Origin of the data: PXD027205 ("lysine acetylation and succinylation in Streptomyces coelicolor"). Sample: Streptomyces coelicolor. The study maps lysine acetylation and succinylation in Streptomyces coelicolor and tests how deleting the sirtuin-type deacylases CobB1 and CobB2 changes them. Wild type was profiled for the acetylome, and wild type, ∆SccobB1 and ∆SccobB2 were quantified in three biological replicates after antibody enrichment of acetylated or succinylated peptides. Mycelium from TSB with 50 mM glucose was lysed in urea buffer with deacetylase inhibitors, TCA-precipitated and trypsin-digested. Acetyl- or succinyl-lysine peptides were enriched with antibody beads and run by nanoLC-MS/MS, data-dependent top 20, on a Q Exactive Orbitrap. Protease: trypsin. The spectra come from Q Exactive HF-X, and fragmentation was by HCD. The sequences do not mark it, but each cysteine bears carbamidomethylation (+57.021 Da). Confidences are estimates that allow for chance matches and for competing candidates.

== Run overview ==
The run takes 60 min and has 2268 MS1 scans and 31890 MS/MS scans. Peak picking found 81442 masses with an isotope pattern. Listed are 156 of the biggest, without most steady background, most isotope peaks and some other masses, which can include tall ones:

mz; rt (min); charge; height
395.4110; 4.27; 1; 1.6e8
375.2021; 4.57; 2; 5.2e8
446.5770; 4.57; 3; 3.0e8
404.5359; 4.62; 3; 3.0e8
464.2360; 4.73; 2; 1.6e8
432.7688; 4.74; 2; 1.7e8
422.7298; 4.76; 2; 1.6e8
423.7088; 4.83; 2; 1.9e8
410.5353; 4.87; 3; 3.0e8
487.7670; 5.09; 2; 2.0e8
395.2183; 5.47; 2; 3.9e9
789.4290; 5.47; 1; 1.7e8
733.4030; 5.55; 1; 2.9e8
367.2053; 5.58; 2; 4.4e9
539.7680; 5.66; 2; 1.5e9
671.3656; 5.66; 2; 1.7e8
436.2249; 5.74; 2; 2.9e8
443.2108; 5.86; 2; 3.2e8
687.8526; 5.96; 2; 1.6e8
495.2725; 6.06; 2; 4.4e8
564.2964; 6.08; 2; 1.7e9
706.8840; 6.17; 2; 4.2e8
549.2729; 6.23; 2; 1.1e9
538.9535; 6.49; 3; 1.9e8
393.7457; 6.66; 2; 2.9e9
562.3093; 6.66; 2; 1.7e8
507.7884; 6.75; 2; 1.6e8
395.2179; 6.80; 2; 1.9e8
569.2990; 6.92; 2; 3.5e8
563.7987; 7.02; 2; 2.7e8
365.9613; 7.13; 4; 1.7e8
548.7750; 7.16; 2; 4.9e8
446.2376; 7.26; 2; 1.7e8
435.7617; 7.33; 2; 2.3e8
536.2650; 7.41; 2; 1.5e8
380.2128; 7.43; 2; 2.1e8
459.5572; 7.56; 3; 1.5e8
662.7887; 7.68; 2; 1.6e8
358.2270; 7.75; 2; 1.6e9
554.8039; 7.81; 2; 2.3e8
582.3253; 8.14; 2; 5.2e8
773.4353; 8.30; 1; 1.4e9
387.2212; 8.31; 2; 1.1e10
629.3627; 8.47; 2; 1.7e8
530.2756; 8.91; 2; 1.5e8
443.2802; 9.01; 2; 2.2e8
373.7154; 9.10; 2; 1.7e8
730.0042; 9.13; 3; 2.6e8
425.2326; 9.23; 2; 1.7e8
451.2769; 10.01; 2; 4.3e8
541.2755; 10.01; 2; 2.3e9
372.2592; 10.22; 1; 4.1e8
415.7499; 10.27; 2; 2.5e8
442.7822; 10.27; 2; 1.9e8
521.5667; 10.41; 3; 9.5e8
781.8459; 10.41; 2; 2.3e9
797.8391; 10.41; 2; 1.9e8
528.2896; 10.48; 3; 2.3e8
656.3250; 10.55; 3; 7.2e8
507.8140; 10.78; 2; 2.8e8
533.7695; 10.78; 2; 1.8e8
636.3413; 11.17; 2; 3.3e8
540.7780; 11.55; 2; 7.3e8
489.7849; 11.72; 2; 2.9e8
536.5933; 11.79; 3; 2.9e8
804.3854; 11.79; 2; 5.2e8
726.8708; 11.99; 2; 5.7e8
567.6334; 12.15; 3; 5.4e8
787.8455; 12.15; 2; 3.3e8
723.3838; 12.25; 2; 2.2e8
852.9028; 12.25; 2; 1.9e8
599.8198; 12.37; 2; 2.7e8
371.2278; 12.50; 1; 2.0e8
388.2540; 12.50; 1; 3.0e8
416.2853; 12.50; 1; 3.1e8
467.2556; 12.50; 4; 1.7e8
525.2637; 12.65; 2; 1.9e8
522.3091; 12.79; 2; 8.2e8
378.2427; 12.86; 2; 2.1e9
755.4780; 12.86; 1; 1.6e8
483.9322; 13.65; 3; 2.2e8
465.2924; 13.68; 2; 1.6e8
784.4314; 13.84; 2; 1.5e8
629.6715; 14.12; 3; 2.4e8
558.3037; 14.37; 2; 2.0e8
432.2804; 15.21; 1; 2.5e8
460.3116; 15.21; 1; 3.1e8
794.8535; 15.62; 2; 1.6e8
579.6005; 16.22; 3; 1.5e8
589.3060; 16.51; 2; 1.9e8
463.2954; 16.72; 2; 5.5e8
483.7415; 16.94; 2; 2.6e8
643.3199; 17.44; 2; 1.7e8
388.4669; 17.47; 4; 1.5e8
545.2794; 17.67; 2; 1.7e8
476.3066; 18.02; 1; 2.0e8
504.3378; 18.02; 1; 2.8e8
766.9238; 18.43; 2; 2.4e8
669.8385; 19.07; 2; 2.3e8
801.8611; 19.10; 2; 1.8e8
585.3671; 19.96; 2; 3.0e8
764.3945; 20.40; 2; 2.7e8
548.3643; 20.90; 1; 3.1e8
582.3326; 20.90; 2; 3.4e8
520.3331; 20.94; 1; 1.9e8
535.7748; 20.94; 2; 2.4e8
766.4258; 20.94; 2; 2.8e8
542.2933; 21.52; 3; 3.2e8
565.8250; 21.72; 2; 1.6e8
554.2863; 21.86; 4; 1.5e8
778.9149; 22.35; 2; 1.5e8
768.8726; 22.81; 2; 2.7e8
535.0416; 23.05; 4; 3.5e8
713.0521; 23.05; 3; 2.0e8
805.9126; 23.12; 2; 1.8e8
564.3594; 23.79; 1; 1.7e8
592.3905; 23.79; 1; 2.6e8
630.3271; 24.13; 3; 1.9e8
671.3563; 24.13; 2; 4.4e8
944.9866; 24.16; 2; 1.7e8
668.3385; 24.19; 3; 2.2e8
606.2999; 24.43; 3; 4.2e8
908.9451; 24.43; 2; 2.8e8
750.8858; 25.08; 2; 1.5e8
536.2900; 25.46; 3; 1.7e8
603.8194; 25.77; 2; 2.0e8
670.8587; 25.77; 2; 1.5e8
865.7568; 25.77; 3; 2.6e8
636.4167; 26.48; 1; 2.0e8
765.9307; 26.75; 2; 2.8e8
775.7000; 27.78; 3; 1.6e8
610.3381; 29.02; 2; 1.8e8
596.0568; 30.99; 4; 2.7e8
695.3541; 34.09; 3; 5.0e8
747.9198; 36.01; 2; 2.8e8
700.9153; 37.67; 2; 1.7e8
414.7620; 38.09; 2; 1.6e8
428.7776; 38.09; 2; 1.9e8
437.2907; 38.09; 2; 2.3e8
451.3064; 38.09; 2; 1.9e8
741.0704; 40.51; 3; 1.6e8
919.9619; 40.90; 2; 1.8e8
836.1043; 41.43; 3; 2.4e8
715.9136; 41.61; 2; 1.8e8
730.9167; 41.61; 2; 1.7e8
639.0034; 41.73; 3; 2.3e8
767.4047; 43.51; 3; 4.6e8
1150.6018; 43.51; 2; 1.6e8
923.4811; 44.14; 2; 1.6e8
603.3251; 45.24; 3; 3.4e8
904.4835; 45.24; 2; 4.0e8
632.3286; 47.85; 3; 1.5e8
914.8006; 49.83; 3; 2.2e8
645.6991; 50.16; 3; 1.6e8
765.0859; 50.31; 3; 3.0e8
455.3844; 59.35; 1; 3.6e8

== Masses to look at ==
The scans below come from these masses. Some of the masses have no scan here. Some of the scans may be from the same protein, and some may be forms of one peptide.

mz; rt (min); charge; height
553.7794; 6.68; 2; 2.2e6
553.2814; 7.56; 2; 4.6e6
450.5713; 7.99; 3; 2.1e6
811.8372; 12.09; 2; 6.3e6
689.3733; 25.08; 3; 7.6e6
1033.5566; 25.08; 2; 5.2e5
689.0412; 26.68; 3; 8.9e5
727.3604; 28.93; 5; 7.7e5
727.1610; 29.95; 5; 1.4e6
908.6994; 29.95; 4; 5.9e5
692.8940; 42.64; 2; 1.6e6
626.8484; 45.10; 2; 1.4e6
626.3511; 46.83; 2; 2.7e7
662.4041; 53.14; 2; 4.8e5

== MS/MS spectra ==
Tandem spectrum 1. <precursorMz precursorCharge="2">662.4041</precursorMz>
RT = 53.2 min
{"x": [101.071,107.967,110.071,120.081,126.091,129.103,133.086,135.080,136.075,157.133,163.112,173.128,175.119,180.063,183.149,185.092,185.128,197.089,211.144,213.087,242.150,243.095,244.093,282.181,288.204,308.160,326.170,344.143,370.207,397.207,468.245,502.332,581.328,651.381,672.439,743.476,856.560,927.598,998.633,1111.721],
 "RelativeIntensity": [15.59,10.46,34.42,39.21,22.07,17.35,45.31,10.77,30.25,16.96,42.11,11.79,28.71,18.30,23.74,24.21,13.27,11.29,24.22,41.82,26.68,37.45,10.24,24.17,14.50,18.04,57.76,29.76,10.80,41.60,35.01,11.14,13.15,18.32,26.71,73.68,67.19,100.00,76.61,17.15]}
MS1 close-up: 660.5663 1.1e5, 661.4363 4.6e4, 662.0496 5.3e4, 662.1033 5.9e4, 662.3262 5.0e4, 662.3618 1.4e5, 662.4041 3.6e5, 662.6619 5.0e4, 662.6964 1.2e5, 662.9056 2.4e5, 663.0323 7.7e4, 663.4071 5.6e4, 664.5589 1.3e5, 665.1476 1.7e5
Peak assignments: 175.119 y(1) +R, 288.204 y(2) +I, 502.332 y(4) +TL, 672.439 y(5) +K(ac), 743.476 y(6) +A, 856.560 y(7) +L, 927.598 y(8) +A, 998.633 y(9) +A, 1111.721 y(10) +L, 213.087 b(2) +DP, 326.170 b(3) +L, 397.207 b(4) +A, 468.245 b(5) +A, 581.328 b(6) +L, 308.160 b(3)-H2O, 185.092 a(2), 157.133 internal-LA-CO, 183.149 internal-PL-CO, 185.128 internal-LA, 211.144 internal-PL, 242.150 internal-AK(ac), 282.181 internal-PLA, 126.091 immonium K(ac)-NH3
Proposed peptide: DPLAALAK(ac)TLIR (prob. 99%)

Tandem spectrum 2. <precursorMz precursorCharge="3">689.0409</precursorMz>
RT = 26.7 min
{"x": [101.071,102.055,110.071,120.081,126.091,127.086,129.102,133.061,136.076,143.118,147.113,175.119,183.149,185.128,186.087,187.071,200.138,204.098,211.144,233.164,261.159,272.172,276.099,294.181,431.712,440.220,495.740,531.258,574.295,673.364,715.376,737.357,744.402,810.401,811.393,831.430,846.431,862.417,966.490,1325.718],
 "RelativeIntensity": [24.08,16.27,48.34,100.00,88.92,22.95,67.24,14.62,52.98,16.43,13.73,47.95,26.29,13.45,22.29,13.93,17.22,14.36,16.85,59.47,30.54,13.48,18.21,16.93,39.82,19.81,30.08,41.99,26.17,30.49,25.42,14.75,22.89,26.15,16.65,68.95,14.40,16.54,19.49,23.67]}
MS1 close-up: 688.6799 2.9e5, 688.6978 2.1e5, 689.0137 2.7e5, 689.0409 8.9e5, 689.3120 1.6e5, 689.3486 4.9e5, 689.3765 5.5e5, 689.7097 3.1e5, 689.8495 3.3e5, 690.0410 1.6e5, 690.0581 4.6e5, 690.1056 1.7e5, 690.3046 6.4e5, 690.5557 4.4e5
Peak assignments: 175.119 y(1) +R, 574.295 y(4) +K(ac)ND, 673.364 y(5) +V, 744.402 y(6) +A, 831.430 y(7) +S, 1325.718 y(12), 261.159 b(2) +FL, 233.164 a(2), 120.081 immonium F, 126.091 immonium K(ac)-NH3, 136.076 immonium Y, 143.118 immonium K(ac)
Proposed peptide: FLTSYKPLANVSAVK(ac)NDR (prob. 90%)

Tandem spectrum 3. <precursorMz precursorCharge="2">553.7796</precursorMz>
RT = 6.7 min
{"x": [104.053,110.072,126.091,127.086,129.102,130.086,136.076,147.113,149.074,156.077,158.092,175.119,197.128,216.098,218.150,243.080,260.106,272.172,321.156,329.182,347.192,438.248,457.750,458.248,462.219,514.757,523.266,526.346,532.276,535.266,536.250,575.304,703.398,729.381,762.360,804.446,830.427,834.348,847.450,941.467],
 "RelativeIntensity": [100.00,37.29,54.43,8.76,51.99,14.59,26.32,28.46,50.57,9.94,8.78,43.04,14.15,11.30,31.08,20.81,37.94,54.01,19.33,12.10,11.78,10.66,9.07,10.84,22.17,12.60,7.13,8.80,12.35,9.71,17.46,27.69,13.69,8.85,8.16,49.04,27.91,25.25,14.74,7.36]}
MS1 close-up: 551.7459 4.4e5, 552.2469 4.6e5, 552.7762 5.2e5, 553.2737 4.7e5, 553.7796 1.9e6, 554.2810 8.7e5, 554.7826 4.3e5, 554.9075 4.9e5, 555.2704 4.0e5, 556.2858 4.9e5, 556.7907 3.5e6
Peak assignments: 147.113 y(1) +K, 218.150 y(2) +A, 347.192 y(3) +E, 462.219 y(4) +D, 575.304 y(5) +L, 260.106 b(2) +MQ, 129.102 y(1)-H2O, 130.086 y(1)-NH3, 329.182 y(3)-H2O, 243.080 b(2)-NH3, 104.053 immonium M, 126.091 immonium K(ac)-NH3
Proposed peptide: MQTK(ac)LDEAK via the M+1 peak (prob. 90%)

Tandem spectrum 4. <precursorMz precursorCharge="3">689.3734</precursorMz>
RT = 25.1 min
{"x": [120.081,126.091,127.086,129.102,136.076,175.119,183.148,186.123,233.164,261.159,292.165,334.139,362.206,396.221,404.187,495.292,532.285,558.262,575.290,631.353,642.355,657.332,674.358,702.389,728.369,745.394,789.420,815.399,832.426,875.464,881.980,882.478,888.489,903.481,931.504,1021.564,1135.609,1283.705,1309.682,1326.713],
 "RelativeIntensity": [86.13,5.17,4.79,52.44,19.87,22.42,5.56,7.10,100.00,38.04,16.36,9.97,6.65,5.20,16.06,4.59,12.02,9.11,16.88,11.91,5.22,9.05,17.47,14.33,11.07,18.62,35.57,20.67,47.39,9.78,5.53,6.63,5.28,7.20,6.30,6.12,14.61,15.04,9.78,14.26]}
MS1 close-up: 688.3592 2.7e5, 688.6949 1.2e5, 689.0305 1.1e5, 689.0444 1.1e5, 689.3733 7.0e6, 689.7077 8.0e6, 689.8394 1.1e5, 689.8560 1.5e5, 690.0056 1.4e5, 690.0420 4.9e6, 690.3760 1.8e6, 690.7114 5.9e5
Relative to scan 2, this peptide measures about 1.00 Da heavier. Shared peaks include that scan's b(2) and y(1). Moved by the same mass: that scan's y(4) to 575.290, y(5) to 674.358, y(6) to 745.394, y(7) to 832.426, y(12) to 1326.713.
Peak assignments: 175.119 y(1) +R, 404.187 y(3) +ND, 575.290 y(4) +K(carb), 674.358 y(5) +V, 745.394 y(6) +A, 832.426 y(7) +S, 931.504 y(8) +V, 1326.713 y(12), 903.481 y(16)++, 261.159 b(2) +FL, 362.206 b(3) +T, 1021.564 b(9), 1135.609 b(10) +N, 558.262 y(4)-NH3, 657.332 y(5)-NH3, 728.369 y(6)-NH3, 815.399 y(7)-NH3, 1309.682 y(12)-NH3, 233.164 a(2), 292.165 internal-YK, 396.221 internal-PLAN, 495.292 internal-PLANV, 120.081 immonium F, 136.076 immonium Y
Proposed peptide: FLTSYKPLANVSAVK(carb)NDR (prob. 90%)

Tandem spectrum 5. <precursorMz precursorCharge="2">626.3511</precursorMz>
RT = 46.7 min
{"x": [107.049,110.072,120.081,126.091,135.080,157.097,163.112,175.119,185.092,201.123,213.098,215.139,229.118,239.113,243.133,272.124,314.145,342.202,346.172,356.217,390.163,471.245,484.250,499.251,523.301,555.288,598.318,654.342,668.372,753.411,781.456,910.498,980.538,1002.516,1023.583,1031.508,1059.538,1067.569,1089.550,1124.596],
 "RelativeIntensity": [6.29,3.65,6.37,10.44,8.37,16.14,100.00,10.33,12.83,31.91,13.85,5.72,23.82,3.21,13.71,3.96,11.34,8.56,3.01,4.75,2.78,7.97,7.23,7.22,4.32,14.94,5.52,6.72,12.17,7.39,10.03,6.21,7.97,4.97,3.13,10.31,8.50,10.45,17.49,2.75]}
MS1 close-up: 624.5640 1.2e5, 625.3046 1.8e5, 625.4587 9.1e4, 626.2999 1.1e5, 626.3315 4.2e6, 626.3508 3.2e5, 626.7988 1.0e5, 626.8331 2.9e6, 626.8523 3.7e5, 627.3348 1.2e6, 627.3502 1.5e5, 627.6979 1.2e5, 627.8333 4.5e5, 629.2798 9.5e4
Peak assignments: 213.098 y(2) +HG, 314.145 y(3) +T, 484.250 y(4) +K(ac), 555.288 y(5) +A, 668.372 y(6) +L, 781.456 y(7) +L, 910.498 y(8) +E, 1023.583 y(9) +L, 229.118 b(2) +DI, 342.202 b(3) +L, 471.245 b(4) +E, 201.123 a(2), 356.217 internal-ILE, 110.072 immonium H, 126.091 immonium K(ac)-NH3
Proposed peptide: DILELLAK(ac)THG (prob. 99%)

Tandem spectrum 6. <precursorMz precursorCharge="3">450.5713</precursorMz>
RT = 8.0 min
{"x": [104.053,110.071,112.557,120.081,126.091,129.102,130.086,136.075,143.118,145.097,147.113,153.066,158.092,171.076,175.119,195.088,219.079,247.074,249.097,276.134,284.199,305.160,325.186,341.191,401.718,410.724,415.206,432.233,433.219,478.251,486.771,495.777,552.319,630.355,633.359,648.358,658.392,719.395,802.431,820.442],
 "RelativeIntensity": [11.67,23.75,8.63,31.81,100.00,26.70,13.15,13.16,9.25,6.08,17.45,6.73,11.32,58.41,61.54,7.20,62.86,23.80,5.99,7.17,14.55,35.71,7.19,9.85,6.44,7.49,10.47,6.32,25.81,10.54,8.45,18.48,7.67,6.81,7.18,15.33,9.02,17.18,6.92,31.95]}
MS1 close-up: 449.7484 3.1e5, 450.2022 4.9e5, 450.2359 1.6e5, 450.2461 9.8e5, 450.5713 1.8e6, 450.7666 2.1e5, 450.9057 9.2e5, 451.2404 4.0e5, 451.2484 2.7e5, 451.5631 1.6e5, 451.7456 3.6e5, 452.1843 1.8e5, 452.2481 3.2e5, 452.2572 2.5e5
Peak assignments: 147.113 y(1) +K, 341.191 y(3) +GH, 478.251 y(4) +H, 648.358 y(6) +GL, 719.395 y(7) +A, 820.442 y(8) +T, 410.724 y(8)++, 495.777 y(9)++ +K(ac), 552.319 y(10)++ +L, 247.074 b(2) +DM, 129.102 y(1)-H2O, 130.086 y(1)-NH3, 802.431 y(8)-H2O, 401.718 y(8)-H2O++, 486.771 y(9)-H2O++, 219.079 a(2), 104.053 immonium M, 110.071 immonium H, 126.091 immonium K(ac)-NH3, 143.118 immonium K(ac)
Proposed peptide: DMLK(ac)TAGLHGHK (prob. 99%)

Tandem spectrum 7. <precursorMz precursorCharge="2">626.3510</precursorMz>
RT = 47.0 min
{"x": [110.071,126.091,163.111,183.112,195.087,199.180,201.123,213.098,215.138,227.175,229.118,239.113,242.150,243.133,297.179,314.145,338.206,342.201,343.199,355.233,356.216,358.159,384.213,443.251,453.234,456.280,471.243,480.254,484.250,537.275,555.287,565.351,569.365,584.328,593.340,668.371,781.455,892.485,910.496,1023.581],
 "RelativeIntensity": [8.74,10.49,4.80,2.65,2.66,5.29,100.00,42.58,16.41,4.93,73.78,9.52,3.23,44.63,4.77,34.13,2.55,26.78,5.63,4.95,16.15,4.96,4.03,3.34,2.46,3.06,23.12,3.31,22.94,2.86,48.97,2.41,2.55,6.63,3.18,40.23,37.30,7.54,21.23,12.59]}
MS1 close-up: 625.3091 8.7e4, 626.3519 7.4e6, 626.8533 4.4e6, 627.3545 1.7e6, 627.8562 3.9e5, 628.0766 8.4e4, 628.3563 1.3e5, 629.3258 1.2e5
The same precursor as scan 5 and at about the same time. Recurring here: scan 5's y(2), y(3), y(4), y(5), y(6), y(7), y(8) and y(9).
Peak assignments: 213.098 y(2) +HG, 314.145 y(3) +T, 484.250 y(4) +K(ac), 555.287 y(5) +A, 668.371 y(6) +L, 781.455 y(7) +L, 910.496 y(8) +E, 1023.581 y(9) +L, 229.118 b(2) +DI, 342.201 b(3) +L, 471.243 b(4) +E, 584.328 b(5) +L, 195.087 y(2)-H2O, 537.275 y(5)-H2O, 892.485 y(8)-H2O, 453.234 b(4)-H2O, 201.123 a(2), 443.251 a(4), 199.180 internal-IL-CO, 215.138 internal-LE-CO, 227.175 internal-IL, 239.113 internal-TH, 242.150 internal-AK(ac), 243.133 internal-LE, 338.206 internal-ILE-H2O, 343.199 internal-AK(ac)T, 355.233 internal-LAK(ac), 356.216 internal-ILE, 456.280 internal-LAK(ac)T, 480.254 internal-AK(ac)TH, 110.071 immonium H, 126.091 immonium K(ac)-NH3
Proposed peptide: DILELLAK(ac)THG (prob. 99%)

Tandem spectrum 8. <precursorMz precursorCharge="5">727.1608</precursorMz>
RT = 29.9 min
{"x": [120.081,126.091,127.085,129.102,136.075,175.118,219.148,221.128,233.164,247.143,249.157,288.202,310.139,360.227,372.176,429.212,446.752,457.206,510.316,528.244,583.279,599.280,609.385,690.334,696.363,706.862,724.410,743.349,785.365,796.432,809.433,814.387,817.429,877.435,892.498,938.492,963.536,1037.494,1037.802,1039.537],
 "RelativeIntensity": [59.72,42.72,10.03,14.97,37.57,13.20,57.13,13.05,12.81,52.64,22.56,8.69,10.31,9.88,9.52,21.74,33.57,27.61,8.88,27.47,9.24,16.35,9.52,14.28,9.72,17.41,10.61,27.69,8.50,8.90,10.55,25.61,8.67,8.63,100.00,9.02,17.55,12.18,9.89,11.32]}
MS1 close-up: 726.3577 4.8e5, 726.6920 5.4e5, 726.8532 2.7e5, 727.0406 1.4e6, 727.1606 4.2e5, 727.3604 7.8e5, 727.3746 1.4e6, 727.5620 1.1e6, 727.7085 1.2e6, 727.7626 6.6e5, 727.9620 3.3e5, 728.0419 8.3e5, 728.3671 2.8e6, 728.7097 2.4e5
Peak assignments: 743.349 y(7), 372.176 y(7)++, 814.387 y(8) +A, 247.143 b(2) +VF, 360.227 b(3) +L, 129.102 y(1)-H2O, 219.148 a(2), 120.081 immonium F, 126.091 immonium K(ac)-NH3, 136.075 immonium Y
Proposed peptide: VFLYDSGEDKPLTSGAYAGPHDIITK(ac)AGGDHVMK (prob. 35%); VFLYDSGEDK(ac)PLTSGAYAGPHDIITKAGGDHVMK (prob. 25%); other (prob. 40%)

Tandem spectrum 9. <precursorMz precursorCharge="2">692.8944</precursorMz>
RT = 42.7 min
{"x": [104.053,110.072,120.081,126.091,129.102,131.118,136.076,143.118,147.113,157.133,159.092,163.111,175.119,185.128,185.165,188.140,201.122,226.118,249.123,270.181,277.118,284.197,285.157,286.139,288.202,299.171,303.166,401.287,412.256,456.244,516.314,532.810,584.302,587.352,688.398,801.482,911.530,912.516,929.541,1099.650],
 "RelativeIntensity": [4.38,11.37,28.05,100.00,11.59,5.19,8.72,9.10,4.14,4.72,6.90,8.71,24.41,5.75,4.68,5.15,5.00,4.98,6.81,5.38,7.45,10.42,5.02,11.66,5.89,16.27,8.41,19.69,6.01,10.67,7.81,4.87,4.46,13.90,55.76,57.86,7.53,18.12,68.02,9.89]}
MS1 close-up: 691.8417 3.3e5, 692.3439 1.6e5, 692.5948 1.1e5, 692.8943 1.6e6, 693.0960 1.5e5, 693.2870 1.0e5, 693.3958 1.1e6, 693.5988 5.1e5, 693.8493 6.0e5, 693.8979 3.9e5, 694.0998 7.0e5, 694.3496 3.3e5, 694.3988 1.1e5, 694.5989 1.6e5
Peak assignments: 175.119 y(1) +R, 288.202 y(2) +L, 401.287 y(3) +L, 516.314 y(4) +D, 587.352 y(5) +A, 688.398 y(6) +T, 801.482 y(7) +I, 929.541 y(8) +Q, 1099.650 y(9) +K(ac), 286.139 b(3) +GDL, 456.244 b(4) +K(ac), 584.302 b(5) +Q, 911.530 y(8)-H2O, 912.516 y(8)-NH3, 284.197 internal-LK(ac), 299.171 internal-K(ac)Q, 412.256 internal-LK(ac)Q, 126.091 immonium K(ac)-NH3, 143.118 immonium K(ac)
Proposed peptide: GDLK(ac)QITADLLR (prob. 99%)

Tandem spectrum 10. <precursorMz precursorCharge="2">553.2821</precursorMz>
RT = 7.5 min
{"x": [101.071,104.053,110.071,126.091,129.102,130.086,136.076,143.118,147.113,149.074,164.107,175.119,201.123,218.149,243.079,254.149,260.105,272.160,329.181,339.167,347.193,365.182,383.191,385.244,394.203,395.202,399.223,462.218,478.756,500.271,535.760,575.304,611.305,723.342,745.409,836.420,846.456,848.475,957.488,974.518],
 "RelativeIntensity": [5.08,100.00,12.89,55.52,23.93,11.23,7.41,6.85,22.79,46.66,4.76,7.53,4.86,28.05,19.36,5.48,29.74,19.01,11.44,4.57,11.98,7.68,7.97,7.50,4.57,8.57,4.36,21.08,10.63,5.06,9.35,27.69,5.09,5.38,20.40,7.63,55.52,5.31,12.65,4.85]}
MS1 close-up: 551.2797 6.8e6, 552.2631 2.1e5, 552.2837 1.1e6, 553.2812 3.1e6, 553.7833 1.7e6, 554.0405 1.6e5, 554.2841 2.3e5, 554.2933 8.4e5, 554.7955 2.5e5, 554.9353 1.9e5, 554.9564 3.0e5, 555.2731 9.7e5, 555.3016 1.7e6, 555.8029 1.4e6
Peak assignments: 147.113 y(1) +K, 218.149 y(2) +A, 347.193 y(3) +E, 462.218 y(4) +D, 575.304 y(5) +L, 745.409 y(6) +K(ac), 846.456 y(7) +T, 974.518 y(8) +Q, 260.105 b(2) +MQ, 129.102 y(1)-H2O, 130.086 y(1)-NH3, 201.123 y(2)-NH3, 329.181 y(3)-H2O, 957.488 y(8)-NH3, 478.756 y(8)-H2O++, 243.079 b(2)-NH3, 254.149 internal-TK(ac)-H2O, 272.160 internal-TK(ac), 385.244 internal-TK(ac)L, 399.223 internal-K(ac)LD, 500.271 internal-TK(ac)LD, 101.071 immonium Q, 104.053 immonium M, 126.091 immonium K(ac)-NH3, 143.118 immonium K(ac)
Proposed peptide: MQTK(ac)LDEAK (prob. 99%)

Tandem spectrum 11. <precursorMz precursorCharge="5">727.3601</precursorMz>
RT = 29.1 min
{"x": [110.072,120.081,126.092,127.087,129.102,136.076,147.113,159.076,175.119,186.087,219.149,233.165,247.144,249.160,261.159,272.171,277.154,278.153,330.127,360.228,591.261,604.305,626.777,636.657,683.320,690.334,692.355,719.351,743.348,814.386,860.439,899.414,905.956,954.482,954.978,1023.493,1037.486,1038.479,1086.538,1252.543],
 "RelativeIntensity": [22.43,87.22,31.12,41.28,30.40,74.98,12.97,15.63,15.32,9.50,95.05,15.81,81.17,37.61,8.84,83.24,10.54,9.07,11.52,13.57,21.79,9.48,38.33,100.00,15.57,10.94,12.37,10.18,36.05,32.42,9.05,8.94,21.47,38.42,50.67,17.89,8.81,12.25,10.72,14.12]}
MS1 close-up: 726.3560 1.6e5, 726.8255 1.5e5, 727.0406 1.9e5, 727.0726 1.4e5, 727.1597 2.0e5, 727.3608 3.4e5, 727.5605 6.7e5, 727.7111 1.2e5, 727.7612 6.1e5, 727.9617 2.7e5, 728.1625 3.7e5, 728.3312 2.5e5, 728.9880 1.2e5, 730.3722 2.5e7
Peak assignments: 147.113 y(1) +K, 278.153 y(2) +M, 743.348 y(7), 814.386 y(8) +A, 247.144 b(2) +VF, 360.228 b(3) +L, 129.102 y(1)-H2O, 219.149 a(2), 186.087 internal-AGG, 110.072 immonium H, 120.081 immonium F, 126.092 immonium K(ac)-NH3, 136.076 immonium Y
Proposed peptide: VFLYDSGEDKPLTSGAYAGPHDIITK(ac)AGGDHVMK via the M+1 peak (prob. 35%); VFLYDSGEDK(ac)PLTSGAYAGPHDIITKAGGDHVMK via the M+1 peak (prob. 20%); other (prob. 45%)

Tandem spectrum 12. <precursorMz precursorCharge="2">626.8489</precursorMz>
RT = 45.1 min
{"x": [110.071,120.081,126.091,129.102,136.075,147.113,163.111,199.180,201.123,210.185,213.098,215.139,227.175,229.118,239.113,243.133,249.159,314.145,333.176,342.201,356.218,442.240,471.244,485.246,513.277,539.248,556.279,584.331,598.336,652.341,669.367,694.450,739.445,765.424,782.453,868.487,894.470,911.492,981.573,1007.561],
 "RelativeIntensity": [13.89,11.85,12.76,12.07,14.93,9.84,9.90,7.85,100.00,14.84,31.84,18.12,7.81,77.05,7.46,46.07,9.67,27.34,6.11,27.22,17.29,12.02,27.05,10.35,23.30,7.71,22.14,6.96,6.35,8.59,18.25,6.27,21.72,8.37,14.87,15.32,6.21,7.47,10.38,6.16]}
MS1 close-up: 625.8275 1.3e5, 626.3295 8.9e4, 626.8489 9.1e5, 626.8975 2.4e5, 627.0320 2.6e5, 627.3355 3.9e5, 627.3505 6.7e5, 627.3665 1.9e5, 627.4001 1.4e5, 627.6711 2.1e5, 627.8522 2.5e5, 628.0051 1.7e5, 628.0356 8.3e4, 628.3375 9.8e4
Relative to scan 5, the neutral mass is about 1.00 Da heavier. Shared peaks include that scan's b(2), b(3), b(4), y(2) and y(3). Moved by the same mass: scan 5's y(4) to 485.246, y(5) to 556.279, y(6) to 669.367, y(7) to 782.453, y(8) to 911.492.
Peak assignments: 213.098 y(2) +HG, 314.145 y(3) +T, 485.246 y(4) +K(carb), 556.279 y(5) +A, 669.367 y(6) +L, 782.453 y(7) +L, 911.492 y(8) +E, 229.118 b(2) +DI, 342.201 b(3) +L, 471.244 b(4) +E, 584.331 b(5) +L, 652.341 y(6)-NH3, 765.424 y(7)-NH3, 894.470 y(8)-NH3, 201.123 a(2), 199.180 internal-IL-CO, 215.139 internal-LE-CO, 227.175 internal-IL, 239.113 internal-TH, 243.133 internal-LE, 356.218 internal-ILE, 110.071 immonium H
Proposed peptide: DILELLAK(carb)THG (prob. 85%); other (prob. 15%)

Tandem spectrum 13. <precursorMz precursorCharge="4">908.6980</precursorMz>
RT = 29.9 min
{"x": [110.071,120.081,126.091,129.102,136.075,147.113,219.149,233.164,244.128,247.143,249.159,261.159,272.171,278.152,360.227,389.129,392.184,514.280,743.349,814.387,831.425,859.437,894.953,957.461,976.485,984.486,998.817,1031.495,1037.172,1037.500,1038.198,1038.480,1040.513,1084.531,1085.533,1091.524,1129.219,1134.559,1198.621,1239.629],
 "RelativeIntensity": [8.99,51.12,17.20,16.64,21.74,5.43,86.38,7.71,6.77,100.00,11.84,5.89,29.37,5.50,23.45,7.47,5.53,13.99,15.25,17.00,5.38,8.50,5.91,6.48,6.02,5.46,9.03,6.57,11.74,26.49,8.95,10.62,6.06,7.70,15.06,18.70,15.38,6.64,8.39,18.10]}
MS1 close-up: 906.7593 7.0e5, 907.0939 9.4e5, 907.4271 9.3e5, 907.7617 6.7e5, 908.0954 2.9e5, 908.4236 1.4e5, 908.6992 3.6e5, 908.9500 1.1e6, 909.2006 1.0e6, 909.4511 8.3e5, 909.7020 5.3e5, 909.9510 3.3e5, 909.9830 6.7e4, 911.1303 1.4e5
Peak assignments: 147.113 y(1) +K, 278.152 y(2) +M, 514.280 y(4) +HV, 743.349 y(7) +GGD, 814.387 y(8) +A, 984.486 y(9) +K(ac), 1085.533 y(10) +T, 1198.621 y(11) +I, 859.437 y(16)++, 894.953 y(17)++ +A, 976.485 y(18)++ +Y, 1040.513 y(20)++ +GA, 1134.559 y(22)++ +TS, 1239.629 y(24)++ +PL, 998.817 y(29)+++, 1037.172 y(30)+++ +D, 1091.524 y(31)+++ +Y, 1129.219 y(32)+++ +L, 247.143 b(2) +VF, 360.227 b(3) +L, 129.102 y(1)-H2O, 219.149 a(2), 233.164 internal-FL-CO, 244.128 internal-DK, 261.159 internal-FL, 389.129 internal-DSGE, 110.071 immonium H, 120.081 immonium F, 126.091 immonium K(ac)-NH3, 136.075 immonium Y, 1037.500 y(30)+++ M+1
Proposed peptide: VFLYDSGEDKPLTSGAYAGPHDIITK(ac)AGGDHVMK (prob. 99%)

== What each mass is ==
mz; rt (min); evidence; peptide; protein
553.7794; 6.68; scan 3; MQTK(ac)LDEAK via the M+1 peak; Uncharacterized protein (Q8CJY0)
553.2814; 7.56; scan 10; MQTK(ac)LDEAK; Uncharacterized protein (Q8CJY0)
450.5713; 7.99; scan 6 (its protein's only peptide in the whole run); DMLK(ac)TAGLHGHK; PIN domain-containing protein (Q9X8E7) (rests on one peptide)
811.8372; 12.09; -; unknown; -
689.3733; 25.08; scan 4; FLTSYKPLANVSAVK(carb)NDR; Iron transport lipoprotein (Q9K467)
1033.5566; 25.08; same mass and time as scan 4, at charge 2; FLTSYKPLANVSAVK(carb)NDR; Iron transport lipoprotein (Q9K467)
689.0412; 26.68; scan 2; FLTSYKPLANVSAVK(ac)NDR; Iron transport lipoprotein (Q9K467)
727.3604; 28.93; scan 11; VFLYDSGEDKPLTSGAYAGPHDIITK(ac)AGGDHVMK via the M+1 peak (only a guess); Iron transport lipoprotein (Q9K467), if the peptide is right
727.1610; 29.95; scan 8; VFLYDSGEDKPLTSGAYAGPHDIITK(ac)AGGDHVMK (only a guess); Iron transport lipoprotein (Q9K467), if the peptide is right
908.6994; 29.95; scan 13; VFLYDSGEDKPLTSGAYAGPHDIITK(ac)AGGDHVMK; Iron transport lipoprotein (Q9K467)
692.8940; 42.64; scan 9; GDLK(ac)QITADLLR; Uncharacterized protein (Q8CJY0)
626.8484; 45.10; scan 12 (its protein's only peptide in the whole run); DILELLAK(carb)THG; Hydrolase (Q9RJE4) (rests on one peptide)
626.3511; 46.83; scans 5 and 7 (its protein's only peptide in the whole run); DILELLAK(ac)THG; Hydrolase (Q9RJE4) (rests on one peptide)
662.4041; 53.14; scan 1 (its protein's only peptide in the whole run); DPLAALAK(ac)TLIR; Malto-oligosyltrehalose trehalohydrolase (Q9ADI5) (rests on one peptide)

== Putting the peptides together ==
- Scans 2, 4 and 13: 2 peptides of Iron transport lipoprotein (SCO7218, Q9K467). These scans cover residues 226-259 and 297-314 of its 345 residues. Scans 8 and 11 may belong here too.
- Scans 3, 9 and 10: 2 peptides of Uncharacterized protein (SCO2999, Q8CJY0). These scans cover residues 1-9 and 194-205 of its 1653 residues.